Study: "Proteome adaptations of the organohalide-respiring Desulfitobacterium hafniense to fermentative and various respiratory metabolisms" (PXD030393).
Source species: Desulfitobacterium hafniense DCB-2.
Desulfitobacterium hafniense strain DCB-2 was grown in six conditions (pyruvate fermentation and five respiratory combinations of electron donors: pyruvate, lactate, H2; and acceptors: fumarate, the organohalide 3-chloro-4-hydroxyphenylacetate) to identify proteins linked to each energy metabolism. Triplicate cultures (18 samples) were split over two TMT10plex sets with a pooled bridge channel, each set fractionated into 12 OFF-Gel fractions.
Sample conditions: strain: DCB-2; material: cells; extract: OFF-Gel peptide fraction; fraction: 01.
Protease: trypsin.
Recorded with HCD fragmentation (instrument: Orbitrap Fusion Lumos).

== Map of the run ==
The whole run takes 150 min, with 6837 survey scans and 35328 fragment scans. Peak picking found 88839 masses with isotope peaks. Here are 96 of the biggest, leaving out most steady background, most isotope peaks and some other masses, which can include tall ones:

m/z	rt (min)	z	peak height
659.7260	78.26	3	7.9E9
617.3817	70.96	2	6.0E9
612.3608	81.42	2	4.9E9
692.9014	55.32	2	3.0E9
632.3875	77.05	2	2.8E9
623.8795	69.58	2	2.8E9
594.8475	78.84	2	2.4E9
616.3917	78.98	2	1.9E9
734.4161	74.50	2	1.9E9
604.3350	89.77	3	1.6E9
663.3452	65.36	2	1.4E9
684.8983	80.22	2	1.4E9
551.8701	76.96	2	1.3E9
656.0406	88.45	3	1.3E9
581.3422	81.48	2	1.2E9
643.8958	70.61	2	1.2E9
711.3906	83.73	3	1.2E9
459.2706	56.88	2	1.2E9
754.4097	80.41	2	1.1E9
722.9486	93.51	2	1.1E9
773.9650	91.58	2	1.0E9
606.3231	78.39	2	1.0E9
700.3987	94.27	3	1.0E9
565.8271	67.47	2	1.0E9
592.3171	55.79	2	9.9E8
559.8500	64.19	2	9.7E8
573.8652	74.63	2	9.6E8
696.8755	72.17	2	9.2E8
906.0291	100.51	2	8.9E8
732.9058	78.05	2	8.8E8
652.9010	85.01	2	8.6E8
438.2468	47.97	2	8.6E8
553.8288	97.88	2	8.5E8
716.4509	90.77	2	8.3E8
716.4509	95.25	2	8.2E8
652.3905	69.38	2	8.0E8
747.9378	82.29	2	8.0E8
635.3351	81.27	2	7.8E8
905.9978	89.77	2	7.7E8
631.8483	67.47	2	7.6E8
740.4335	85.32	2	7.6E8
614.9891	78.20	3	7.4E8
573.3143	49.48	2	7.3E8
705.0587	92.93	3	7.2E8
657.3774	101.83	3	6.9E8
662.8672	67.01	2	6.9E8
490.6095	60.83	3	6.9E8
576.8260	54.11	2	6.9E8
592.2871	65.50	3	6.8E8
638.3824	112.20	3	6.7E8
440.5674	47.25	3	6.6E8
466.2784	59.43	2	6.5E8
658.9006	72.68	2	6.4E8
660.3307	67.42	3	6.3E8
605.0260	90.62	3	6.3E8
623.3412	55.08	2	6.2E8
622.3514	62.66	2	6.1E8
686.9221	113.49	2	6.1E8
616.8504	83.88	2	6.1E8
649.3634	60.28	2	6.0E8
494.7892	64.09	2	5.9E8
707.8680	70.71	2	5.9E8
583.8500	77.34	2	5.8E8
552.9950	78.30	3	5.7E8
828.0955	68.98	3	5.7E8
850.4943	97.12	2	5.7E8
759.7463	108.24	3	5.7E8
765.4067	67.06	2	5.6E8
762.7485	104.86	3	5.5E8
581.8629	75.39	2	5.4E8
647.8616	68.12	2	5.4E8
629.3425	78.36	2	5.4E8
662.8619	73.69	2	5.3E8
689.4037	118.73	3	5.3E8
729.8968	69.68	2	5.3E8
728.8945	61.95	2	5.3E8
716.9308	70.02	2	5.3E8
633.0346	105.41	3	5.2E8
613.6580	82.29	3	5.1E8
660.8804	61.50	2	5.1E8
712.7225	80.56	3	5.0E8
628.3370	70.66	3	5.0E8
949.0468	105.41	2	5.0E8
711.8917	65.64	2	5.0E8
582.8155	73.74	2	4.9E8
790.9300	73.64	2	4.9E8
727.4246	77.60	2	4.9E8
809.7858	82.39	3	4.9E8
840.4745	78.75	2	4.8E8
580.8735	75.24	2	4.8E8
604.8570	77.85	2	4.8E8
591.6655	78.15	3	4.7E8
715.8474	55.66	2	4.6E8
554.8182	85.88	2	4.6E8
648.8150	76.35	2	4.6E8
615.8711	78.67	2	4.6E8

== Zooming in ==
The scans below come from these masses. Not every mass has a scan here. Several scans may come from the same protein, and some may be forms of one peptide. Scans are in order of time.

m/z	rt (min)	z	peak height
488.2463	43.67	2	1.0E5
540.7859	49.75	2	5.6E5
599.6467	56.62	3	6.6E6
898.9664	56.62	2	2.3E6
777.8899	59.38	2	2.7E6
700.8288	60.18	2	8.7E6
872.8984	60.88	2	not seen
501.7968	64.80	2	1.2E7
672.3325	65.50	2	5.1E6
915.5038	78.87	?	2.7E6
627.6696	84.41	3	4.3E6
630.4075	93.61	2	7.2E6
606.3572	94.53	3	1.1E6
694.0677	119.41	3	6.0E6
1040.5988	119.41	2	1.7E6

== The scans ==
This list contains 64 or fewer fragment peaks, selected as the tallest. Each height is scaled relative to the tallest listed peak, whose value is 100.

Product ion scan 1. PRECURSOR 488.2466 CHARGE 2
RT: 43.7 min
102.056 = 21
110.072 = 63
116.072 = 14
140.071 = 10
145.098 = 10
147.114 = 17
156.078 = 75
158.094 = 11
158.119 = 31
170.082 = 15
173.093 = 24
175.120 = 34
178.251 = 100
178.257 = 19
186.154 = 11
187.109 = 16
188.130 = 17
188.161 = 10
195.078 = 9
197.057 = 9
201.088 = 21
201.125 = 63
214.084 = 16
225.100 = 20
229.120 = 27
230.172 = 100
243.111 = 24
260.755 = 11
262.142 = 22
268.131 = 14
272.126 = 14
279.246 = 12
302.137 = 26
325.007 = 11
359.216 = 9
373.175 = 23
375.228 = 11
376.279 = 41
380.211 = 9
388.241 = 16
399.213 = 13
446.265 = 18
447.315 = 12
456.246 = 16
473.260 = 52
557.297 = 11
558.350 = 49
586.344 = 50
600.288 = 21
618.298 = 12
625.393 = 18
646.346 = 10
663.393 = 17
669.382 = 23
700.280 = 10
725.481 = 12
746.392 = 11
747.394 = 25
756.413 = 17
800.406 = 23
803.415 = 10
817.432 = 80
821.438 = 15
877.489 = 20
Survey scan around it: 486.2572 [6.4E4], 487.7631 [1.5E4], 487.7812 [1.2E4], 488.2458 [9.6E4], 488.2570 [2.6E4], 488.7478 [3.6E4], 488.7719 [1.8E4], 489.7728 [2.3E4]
Peak annotations: -
Putative IDs: none found

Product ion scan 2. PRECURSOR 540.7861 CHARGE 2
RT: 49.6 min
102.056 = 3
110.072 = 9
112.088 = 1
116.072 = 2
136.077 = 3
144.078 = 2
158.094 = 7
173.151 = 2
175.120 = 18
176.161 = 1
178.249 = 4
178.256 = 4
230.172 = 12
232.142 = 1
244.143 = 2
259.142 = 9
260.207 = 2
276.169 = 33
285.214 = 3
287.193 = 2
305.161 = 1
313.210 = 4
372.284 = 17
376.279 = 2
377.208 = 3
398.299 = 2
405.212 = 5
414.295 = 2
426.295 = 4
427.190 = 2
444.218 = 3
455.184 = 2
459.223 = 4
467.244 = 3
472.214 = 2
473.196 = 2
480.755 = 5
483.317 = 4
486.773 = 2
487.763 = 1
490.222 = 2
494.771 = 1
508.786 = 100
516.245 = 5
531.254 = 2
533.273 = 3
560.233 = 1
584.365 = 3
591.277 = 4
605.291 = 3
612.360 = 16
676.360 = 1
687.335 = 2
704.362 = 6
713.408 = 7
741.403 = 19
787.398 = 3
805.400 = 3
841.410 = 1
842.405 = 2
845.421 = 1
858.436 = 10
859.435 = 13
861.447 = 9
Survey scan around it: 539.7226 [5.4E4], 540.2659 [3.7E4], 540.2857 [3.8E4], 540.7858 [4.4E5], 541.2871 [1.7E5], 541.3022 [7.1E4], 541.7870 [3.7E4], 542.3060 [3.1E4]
Peak annotations:
| m/z | ion |
|---|---|
| 175.120 | y1+ |
| 276.169 | y2+ |
| 405.212 | y3+ |
| 591.277 | y5+ |
| 704.362 | y6+ |
| 377.208 | b1+ |
| 676.360 | b4+ |
| 805.400 | b5+ |
| 158.094 | y1-NH3+ |
| 259.142 | y2-NH3+ |
| 516.245 | y4-H2O+ |
| 687.335 | y6-NH3+ |
| 426.295 | b2-CH4SO+ |
| 483.317 | b3-CH4SO+ |
| 612.360 | b4-CH4SO+ |
| 741.403 | b5-CH4SO+ |
| 787.398 | b5-H2O+ |
| 508.786 | precursor-CH4SO++ |
| 102.056 | immonium E |
| 112.088 | immonium R-NH3 |
| 230.172 | intact tag |
Putative IDs: {"[TMT6plex]-M[Oxidation]IGEETR": 0.99}
Protein: Glutamate mutase epsilon subunit (glmE, B8FVK4)

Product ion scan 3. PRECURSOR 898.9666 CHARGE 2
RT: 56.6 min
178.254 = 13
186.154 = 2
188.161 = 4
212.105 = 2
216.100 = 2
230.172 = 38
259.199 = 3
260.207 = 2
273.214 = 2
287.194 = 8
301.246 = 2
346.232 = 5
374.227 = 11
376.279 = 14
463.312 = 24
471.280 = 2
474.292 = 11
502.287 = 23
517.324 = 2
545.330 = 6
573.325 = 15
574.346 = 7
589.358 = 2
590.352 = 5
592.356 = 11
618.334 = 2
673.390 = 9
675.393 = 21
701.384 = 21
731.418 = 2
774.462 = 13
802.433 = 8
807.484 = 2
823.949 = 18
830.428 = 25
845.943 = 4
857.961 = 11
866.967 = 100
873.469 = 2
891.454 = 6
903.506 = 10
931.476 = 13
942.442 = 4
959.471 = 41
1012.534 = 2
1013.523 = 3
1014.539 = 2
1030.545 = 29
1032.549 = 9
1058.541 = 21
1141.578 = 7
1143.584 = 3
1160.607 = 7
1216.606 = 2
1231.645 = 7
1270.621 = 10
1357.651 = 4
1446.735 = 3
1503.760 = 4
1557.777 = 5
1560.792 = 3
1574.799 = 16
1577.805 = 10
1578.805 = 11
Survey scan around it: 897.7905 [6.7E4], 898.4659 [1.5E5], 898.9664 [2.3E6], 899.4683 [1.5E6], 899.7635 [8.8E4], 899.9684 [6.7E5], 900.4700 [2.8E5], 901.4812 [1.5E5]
Peak annotations:
| m/z | ion |
|---|---|
| 376.279 | y1+ |
| 463.312 | y2+ |
| 592.356 | y3+ |
| 287.194 | b1+ |
| 374.227 | b2+ |
| 502.287 | b3+ |
| 573.325 | b4+ |
| 701.384 | b5+ |
| 830.428 | b6+ |
| 959.471 | b7+ |
| 1058.541 | b8+ |
| 574.346 | y3-H2O+ |
| 675.393 | y4-CH4SO+ |
| 774.462 | y5-CH4SO+ |
| 903.506 | y6-CH4SO+ |
| 1032.549 | y7-CH4SO+ |
| 1160.607 | y8-CH4SO+ |
| 1231.645 | y9-CH4SO+ |
| 1446.735 | y11-CH4SO+ |
| 942.442 | b7-NH3+ |
| 1141.578 | b9-CH4SO+ |
| 1270.621 | b10-CH4SO+ |
| 1357.651 | b11-CH4SO+ |
| 259.199 | a1+ |
| 346.232 | a2+ |
| 474.292 | a3+ |
| 545.330 | a4+ |
| 673.390 | a5+ |
| 802.433 | a6+ |
| 931.476 | a7+ |
| 1030.545 | a8+ |
| 866.967 | precursor-CH4SO++ |
| 230.172 | intact tag |
Putative IDs: {"[TMT6plex]-GSQAQEEVM[Oxidation]ESK[TMT6plex]": 0.99}
Protein: Ribosomal RNA small subunit methyltransferase G (rsmG, Q24MA0)

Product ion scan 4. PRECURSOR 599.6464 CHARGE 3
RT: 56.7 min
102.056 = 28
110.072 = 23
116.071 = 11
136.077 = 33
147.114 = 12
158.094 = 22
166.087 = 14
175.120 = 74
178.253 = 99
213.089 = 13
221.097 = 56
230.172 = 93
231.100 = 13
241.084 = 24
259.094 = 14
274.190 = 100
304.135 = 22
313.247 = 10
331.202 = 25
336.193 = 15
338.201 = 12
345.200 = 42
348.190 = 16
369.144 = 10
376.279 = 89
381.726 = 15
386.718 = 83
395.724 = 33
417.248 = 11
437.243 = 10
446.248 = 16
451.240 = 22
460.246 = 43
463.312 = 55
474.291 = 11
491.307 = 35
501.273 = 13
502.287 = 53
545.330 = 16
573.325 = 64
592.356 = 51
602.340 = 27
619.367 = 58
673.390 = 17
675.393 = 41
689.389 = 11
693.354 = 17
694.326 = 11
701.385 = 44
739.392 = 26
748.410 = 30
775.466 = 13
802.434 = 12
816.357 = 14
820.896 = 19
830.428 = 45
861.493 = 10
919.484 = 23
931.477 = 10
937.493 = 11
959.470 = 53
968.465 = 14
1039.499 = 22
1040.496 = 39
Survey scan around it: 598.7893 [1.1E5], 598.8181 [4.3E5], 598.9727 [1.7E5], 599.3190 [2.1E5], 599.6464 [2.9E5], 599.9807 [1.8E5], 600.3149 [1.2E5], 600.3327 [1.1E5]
The same neutral mass as scan 3, in a different charge state and at about the same time. The peaks in common include scan 3's b3+, b4+, b5+, b6+, b7+, y1+, y2+ and y3+.
Peak annotations:
| m/z | ion |
|---|---|
| 376.279 | y1+ |
| 463.312 | y2+ |
| 592.356 | y3+ |
| 739.392 | y4+ |
| 502.287 | b3+ |
| 573.325 | b4+ |
| 701.385 | b5+ |
| 830.428 | b6+ |
| 959.470 | b7+ |
| 675.393 | y4-CH4SO+ |
| 474.291 | a3+ |
| 545.330 | a4+ |
| 673.390 | a5+ |
| 802.434 | a6+ |
| 931.477 | a7+ |
| 102.056 | immonium E |
| 230.172 | intact tag |
Putative IDs: {"[TMT6plex]-GSQAQEEVM[Oxidation]ESK[TMT6plex]": 0.99}
Protein: Ribosomal RNA small subunit methyltransferase G (rsmG, Q24MA0)

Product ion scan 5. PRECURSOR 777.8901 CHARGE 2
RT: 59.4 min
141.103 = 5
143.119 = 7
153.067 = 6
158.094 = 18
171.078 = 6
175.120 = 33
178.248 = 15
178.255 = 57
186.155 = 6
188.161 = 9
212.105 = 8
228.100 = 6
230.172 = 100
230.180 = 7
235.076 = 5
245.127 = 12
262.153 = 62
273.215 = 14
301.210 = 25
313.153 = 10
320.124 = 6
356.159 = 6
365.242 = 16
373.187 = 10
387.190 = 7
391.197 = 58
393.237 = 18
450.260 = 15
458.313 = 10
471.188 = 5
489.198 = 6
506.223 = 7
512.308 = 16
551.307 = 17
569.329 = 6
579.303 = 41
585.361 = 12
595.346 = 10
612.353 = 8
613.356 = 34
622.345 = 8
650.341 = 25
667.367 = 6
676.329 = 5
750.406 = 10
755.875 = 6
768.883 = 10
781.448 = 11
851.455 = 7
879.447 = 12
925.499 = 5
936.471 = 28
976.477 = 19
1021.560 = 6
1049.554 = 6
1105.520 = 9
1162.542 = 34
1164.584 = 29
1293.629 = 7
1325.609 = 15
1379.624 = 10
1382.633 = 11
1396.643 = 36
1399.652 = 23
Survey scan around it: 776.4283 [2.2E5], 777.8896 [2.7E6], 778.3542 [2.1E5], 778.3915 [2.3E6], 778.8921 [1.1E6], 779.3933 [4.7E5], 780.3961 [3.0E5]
Peak annotations:
| m/z | ion |
|---|---|
| 175.120 | y1+ |
| 262.153 | y2+ |
| 391.197 | y3+ |
| 506.223 | y4+ |
| 676.329 | y6+ |
| 976.477 | y9+ |
| 1105.520 | y10+ |
| 1162.542 | y11+ |
| 393.237 | b1+ |
| 450.260 | b2+ |
| 579.303 | b3+ |
| 650.341 | b4+ |
| 879.447 | b6+ |
| 936.471 | b7+ |
| 1049.554 | b8+ |
| 1164.584 | b9+ |
| 1293.629 | b10+ |
| 158.094 | y1-NH3+ |
| 245.127 | y2-NH3+ |
| 373.187 | y3-H2O+ |
| 489.198 | y4-NH3+ |
| 365.242 | a1+ |
| 551.307 | a3+ |
| 622.345 | a4+ |
| 851.455 | a6+ |
| 1021.560 | a8+ |
| 768.883 | precursor-H2O++ |
| 387.190 | int. TGID |
| 230.172 | intact tag |
Putative IDs: {"[TMT6plex]-YGEAQTGIDESR": 0.99}
Protein: Glutamate mutase epsilon subunit (glmE, B8FVK4)

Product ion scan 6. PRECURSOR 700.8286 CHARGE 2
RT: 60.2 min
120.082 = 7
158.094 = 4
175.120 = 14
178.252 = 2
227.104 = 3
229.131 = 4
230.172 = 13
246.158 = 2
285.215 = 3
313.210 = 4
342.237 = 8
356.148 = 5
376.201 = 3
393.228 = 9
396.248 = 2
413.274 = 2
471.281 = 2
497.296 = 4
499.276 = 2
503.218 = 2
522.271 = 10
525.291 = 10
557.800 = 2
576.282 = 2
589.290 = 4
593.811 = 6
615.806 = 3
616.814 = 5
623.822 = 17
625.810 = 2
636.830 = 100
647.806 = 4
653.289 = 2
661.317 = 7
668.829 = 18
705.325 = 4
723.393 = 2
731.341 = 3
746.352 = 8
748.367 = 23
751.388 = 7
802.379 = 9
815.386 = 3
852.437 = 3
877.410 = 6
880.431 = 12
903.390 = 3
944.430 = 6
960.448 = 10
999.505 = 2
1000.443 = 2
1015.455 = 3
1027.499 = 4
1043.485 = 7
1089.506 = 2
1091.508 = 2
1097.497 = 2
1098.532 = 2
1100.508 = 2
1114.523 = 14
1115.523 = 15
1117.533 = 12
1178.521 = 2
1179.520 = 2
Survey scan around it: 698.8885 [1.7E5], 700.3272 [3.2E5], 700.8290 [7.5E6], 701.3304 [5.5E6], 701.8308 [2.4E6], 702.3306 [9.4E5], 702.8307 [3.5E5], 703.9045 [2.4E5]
Peak annotations:
| m/z | ion |
|---|---|
| 175.120 | y1+ |
| 246.158 | y2+ |
| 393.228 | y3+ |
| 522.271 | y4+ |
| 748.367 | y6+ |
| 877.410 | y7+ |
| 653.289 | b3+ |
| 158.094 | y1-NH3+ |
| 229.131 | y2-NH3+ |
| 376.201 | y3-NH3+ |
| 731.341 | y6-NH3+ |
| 960.448 | y8-CH4SO+ |
| 589.290 | b3-CH4SO+ |
| 815.386 | b5-CH4SO+ |
| 944.430 | b6-CH4SO+ |
| 668.829 | precursor-CH4SO++ |
| 120.082 | immonium F |
| 230.172 | intact tag |
Putative IDs: {"[TMT6plex]-M[Oxidation]M[Oxidation]EPEEFAR": 0.99}
Protein: Glutamate mutase epsilon subunit (glmE, B8FVK4)

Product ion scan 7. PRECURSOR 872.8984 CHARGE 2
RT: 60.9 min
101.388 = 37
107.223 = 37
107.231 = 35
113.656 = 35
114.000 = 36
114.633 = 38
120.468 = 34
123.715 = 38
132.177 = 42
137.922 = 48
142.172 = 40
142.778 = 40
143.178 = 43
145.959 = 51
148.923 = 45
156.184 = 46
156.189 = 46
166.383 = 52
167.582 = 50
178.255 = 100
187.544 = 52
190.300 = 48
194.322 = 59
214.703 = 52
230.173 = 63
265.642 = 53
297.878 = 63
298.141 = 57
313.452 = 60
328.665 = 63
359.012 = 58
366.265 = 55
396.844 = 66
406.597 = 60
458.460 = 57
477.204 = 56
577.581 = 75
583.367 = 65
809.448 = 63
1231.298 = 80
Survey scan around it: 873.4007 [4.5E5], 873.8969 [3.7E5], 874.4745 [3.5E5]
Peak annotations: -
Putative IDs: no reliable match

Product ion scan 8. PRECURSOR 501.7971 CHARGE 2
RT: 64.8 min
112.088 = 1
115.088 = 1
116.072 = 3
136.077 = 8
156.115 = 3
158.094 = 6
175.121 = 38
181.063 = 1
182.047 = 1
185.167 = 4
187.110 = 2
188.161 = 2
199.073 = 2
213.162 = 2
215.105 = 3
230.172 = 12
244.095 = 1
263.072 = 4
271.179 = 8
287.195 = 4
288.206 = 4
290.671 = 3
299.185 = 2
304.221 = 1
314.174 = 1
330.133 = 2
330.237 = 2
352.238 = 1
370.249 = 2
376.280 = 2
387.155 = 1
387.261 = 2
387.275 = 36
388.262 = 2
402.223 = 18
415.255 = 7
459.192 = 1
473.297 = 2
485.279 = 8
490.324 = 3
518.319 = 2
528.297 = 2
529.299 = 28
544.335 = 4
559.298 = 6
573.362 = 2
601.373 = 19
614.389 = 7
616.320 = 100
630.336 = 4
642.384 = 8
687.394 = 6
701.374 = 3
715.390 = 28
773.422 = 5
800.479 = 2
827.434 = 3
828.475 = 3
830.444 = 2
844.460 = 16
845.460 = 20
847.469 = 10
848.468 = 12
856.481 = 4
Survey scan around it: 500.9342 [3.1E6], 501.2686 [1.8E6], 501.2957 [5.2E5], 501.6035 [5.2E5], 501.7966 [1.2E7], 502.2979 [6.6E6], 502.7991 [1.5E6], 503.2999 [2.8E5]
Peak annotations:
| m/z | ion |
|---|---|
| 175.121 | y1+ |
| 288.206 | y2+ |
| 387.275 | y3+ |
| 601.373 | y5+ |
| 287.195 | b1+ |
| 402.223 | b2+ |
| 616.320 | b4+ |
| 715.390 | b5+ |
| 828.475 | b6+ |
| 158.094 | y1-NH3+ |
| 271.179 | y2-NH3+ |
| 370.249 | y3-NH3+ |
| 485.279 | y4-NH3+ |
| 473.297 | a3+ |
| 687.394 | a5+ |
| 800.479 | a6+ |
| 185.167 | int. VI-CO |
| 187.110 | int. DV-CO |
| 213.162 | int. VI |
| 215.105 | int. DV |
| 314.174 | int. VDV |
| 330.133 | int. DVD |
| 112.088 | immonium R-NH3 |
| 230.172 | intact tag |
Putative IDs: {"[TMT6plex]-GDVDVIR": 0.95}
Protein: NAD-dependent glycerol-3-phosphate dehydrogenase domain protein (Dhaf_0154, B8FZD9)

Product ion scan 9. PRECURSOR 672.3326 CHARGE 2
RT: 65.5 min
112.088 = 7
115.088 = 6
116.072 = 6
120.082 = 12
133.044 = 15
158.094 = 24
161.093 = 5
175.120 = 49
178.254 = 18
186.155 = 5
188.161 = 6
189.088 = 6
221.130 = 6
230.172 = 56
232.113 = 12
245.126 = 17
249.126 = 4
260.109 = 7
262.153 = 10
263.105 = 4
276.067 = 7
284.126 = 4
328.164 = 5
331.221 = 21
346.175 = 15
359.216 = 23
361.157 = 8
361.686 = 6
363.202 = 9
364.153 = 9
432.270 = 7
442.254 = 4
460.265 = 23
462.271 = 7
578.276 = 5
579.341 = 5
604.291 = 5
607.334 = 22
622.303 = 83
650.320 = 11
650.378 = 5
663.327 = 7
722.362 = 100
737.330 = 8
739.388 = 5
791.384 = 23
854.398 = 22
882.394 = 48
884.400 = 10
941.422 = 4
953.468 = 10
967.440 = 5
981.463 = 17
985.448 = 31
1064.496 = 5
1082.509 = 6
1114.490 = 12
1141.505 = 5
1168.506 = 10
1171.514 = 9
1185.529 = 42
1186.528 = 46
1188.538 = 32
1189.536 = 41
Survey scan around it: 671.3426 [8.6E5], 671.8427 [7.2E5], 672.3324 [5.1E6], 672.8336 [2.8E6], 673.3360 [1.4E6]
Peak annotations:
| m/z | ion |
|---|---|
| 175.120 | y1+ |
| 262.153 | y2+ |
| 363.202 | y3+ |
| 462.271 | y4+ |
| 622.303 | y5+ |
| 737.330 | y6+ |
| 884.400 | y7+ |
| 985.448 | y8+ |
| 359.216 | b1+ |
| 460.265 | b2+ |
| 607.334 | b3+ |
| 722.362 | b4+ |
| 882.394 | b5+ |
| 981.463 | b6+ |
| 1082.509 | b7+ |
| 158.094 | y1-NH3+ |
| 245.126 | y2-NH3+ |
| 346.175 | y3-NH3+ |
| 604.291 | y5-H2O+ |
| 967.440 | y8-H2O+ |
| 442.254 | b2-H2O+ |
| 1064.496 | b7-H2O+ |
| 331.221 | a1+ |
| 432.270 | a2+ |
| 579.341 | a3+ |
| 854.398 | a5+ |
| 953.468 | a6+ |
| 663.327 | precursor-H2O++ |
| 161.093 | int. TS-CO |
| 189.088 | int. TS |
| 221.130 | int. TF-CO |
| 232.113 | int. C[Carbamidomethyl]V-CO |
| 249.126 | int. TF |
| 260.109 | int. C[Carbamidomethyl]V |
| 263.105 | int. FD |
| 276.067 | int. DC[Carbamidomethyl] |
| 361.157 | int. C[Carbamidomethyl]VT |
| 364.153 | int. TFD |
| 112.088 | immonium R-NH3 |
| 120.082 | immonium F |
| 133.044 | immonium C(cam) |
| 230.172 | intact tag |
Putative IDs: {"[TMT6plex]-ETFDC[Carbamidomethyl]VTSR": 0.99}
Protein: Ribosomal RNA small subunit methyltransferase G (rsmG, Q24MA0)

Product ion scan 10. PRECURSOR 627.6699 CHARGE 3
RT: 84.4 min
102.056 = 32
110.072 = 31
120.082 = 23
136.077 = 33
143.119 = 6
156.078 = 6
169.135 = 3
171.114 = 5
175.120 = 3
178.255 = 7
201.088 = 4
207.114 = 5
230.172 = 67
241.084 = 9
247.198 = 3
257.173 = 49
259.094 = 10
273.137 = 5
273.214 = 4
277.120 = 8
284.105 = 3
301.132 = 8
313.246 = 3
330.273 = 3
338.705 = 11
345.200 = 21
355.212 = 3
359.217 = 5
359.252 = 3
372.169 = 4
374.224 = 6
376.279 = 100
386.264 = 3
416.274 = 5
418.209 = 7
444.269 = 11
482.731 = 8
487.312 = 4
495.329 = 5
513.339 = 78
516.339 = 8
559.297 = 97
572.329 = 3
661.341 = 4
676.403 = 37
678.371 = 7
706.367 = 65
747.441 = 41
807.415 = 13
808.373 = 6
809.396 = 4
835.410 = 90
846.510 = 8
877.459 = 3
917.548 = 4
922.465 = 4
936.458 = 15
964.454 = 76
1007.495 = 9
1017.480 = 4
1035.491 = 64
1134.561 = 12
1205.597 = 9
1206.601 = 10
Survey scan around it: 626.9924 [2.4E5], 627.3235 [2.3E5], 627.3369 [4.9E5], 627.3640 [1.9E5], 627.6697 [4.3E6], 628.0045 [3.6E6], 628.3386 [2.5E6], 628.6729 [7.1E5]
Peak annotations:
| m/z | ion |
|---|---|
| 376.279 | y1+ |
| 513.339 | y2+ |
| 257.173 | y2++ |
| 676.403 | y3+ |
| 338.705 | y3++ |
| 747.441 | y4+ |
| 374.224 | y4++ |
| 846.510 | y5+ |
| 917.548 | y6+ |
| 345.200 | b1+ |
| 444.269 | b2+ |
| 559.297 | b3+ |
| 706.367 | b4+ |
| 835.410 | b5+ |
| 964.454 | b6+ |
| 1035.491 | b7+ |
| 1134.561 | b8+ |
| 1205.597 | b9+ |
| 359.252 | y1-NH3+ |
| 495.329 | y2-H2O+ |
| 1017.480 | b7-H2O+ |
| 416.274 | a2+ |
| 678.371 | a4+ |
| 807.415 | a5+ |
| 936.458 | a6+ |
| 1007.495 | a7+ |
| 143.119 | int. AV-CO |
| 171.114 | int. AV |
| 201.088 | int. EA |
| 241.084 | int. EE-H2O |
| 259.094 | int. EE |
| 273.137 | int. YH-CO |
| 277.120 | int. FE |
| 301.132 | int. YH |
| 372.169 | int. AYH |
| 102.056 | immonium E |
| 110.072 | immonium H |
| 120.082 | immonium F |
| 136.077 | immonium Y |
| 230.172 | intact tag |
| 1206.601 | b9+ 13C |
Putative IDs: {"[TMT6plex]-DVDFEEAVAYHK[TMT6plex]": 0.99}
Protein: Glutamate mutase epsilon subunit (glmE, B8FVK4)

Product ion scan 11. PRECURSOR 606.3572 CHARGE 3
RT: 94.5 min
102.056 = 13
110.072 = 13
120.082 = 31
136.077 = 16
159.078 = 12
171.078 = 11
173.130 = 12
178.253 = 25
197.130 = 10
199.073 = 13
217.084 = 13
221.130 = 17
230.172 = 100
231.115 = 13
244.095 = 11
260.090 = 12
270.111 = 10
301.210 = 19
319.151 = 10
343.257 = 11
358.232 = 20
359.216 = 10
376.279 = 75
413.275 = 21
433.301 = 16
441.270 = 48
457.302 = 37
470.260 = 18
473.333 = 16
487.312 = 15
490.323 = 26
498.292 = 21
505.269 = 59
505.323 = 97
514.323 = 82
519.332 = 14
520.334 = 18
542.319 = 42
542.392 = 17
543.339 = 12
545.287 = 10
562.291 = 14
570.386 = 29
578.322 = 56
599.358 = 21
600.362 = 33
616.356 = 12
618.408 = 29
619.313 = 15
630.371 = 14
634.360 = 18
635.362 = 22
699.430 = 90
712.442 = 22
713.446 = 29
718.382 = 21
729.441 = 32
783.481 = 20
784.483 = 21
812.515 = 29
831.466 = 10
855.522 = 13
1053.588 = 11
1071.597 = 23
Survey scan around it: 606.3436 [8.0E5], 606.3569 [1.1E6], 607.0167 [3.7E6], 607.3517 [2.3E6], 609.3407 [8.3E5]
Peak annotations:
| m/z | ion |
|---|---|
| 376.279 | y1+ |
| 505.323 | y2+ |
| 618.408 | y3+ |
| 343.257 | b1+ |
| 457.302 | b2+ |
| 570.386 | b3+ |
| 699.430 | b4+ |
| 812.515 | b5+ |
| 1071.597 | b8+ |
| 487.312 | y2-H2O+ |
| 729.441 | y4-NH3+ |
| 1053.588 | b8-H2O+ |
| 542.392 | a3+ |
| 260.090 | int. SGD |
| 102.056 | immonium E |
| 230.172 | intact tag |
Putative IDs: {"[TMT6plex]-LNIELSGDQIEK[TMT6plex]": 0.99}
Protein: Ribosomal RNA small subunit methyltransferase G (rsmG, Q24MA0)
Likely interfering peptide: [TMT6plex]-EGIALAAESLDSGK[TMT6plex] [z=3] - y2+ 433.301, y3+ 520.334, b4+ 600.362, y4+ 635.362, b5+ 713.446, b6+ 784.483, b7+ 855.522

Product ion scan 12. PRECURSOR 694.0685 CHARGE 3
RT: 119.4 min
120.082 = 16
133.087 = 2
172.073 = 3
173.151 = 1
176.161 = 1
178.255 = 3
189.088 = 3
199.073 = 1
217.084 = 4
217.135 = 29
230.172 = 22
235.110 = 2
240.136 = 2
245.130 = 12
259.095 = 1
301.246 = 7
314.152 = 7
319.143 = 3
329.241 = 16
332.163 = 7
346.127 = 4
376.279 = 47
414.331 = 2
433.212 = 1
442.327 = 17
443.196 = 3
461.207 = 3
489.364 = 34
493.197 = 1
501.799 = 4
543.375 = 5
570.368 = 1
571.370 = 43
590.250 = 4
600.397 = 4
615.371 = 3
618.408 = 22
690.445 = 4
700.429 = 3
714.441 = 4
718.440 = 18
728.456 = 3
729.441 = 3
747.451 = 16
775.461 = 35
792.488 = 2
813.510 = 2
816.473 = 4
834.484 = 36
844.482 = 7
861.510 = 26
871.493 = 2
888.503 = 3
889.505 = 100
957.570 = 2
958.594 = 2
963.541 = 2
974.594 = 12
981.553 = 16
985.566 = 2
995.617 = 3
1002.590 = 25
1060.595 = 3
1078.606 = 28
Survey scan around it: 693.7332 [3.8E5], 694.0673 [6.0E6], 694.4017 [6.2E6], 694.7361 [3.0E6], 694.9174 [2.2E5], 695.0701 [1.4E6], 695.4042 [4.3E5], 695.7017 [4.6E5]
Peak annotations:
| m/z | ion |
|---|---|
| 376.279 | y1+ |
| 489.364 | y2+ |
| 618.408 | y3+ |
| 747.451 | y4+ |
| 834.484 | y5+ |
| 981.553 | y6+ |
| 1078.606 | y7+ |
| 329.241 | b1+ |
| 442.327 | b2+ |
| 571.370 | b3+ |
| 718.440 | b4+ |
| 775.461 | b5+ |
| 889.505 | b6+ |
| 1002.590 | b7+ |
| 600.397 | y3-H2O+ |
| 729.441 | y4-H2O+ |
| 816.473 | y5-H2O+ |
| 963.541 | y6-H2O+ |
| 1060.595 | y7-H2O+ |
| 700.429 | b4-H2O+ |
| 871.493 | b6-H2O+ |
| 985.566 | b7-NH3+ |
| 301.246 | a1+ |
| 414.331 | a2+ |
| 543.375 | a3+ |
| 690.445 | a4+ |
| 861.510 | a6+ |
| 974.594 | a7+ |
| 172.073 | int. GN |
| 189.088 | int. SE-CO |
| 199.073 | int. SE-H2O |
| 217.084 | int. SE |
| 217.135 | int. PF-CO |
| 235.110 | int. FS |
| 245.130 | int. PF |
| 259.095 | int. EE |
| 314.152 | int. PFS-H2O |
| 319.143 | int. FGN |
| 332.163 | int. PFS |
| 346.127 | int. SEE |
| 461.207 | int. PFSE |
| 493.197 | int. FSEE |
| 590.250 | int. PFSEE |
| 120.082 | immonium F |
| 230.172 | intact tag |
Putative IDs: {"[TMT6plex]-VLEFGNLPFSEEIK[TMT6plex]": 0.99}
Protein: Glutamate mutase epsilon subunit (glmE, B8FVK4)

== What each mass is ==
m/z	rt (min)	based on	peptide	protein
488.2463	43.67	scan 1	unknown	-
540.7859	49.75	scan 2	[TMT6plex]-M[Oxidation]IGEETR	glmE
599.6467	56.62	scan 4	[TMT6plex]-GSQAQEEVM[Oxidation]ESK[TMT6plex]	rsmG
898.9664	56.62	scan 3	[TMT6plex]-GSQAQEEVM[Oxidation]ESK[TMT6plex]	rsmG
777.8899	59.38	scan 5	[TMT6plex]-YGEAQTGIDESR	glmE
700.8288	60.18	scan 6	[TMT6plex]-M[Oxidation]M[Oxidation]EPEEFAR	glmE
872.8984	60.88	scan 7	unknown	-
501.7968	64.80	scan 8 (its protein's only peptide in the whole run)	[TMT6plex]-GDVDVIR	NAD-dependent glycerol-3-phosphate dehydrogenase domain protein (B8FZD9) (rests on one peptide)
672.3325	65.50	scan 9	[TMT6plex]-ETFDC[Carbamidomethyl]VTSR	rsmG
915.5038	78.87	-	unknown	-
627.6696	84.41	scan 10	[TMT6plex]-DVDFEEAVAYHK[TMT6plex]	glmE
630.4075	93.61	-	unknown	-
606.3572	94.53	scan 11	[TMT6plex]-LNIELSGDQIEK[TMT6plex]	rsmG
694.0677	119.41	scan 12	[TMT6plex]-VLEFGNLPFSEEIK[TMT6plex]	glmE
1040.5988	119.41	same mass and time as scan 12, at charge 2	[TMT6plex]-VLEFGNLPFSEEIK[TMT6plex]	glmE

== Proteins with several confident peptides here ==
- Scans 2, 5, 6, 10 and 12: 5 peptides of Glutamate mutase epsilon subunit (glmE, B8FVK4). These scans cover residues 7-15, 29-40, 104-115, 371-377 and 430-443 of its 484 residues.
- Scans 3, 4, 9 and 11: 3 peptides of Ribosomal RNA small subunit methyltransferase G (rsmG, Q24MA0). These scans cover residues 17-28, 140-148 and 175-186 of its 239 residues.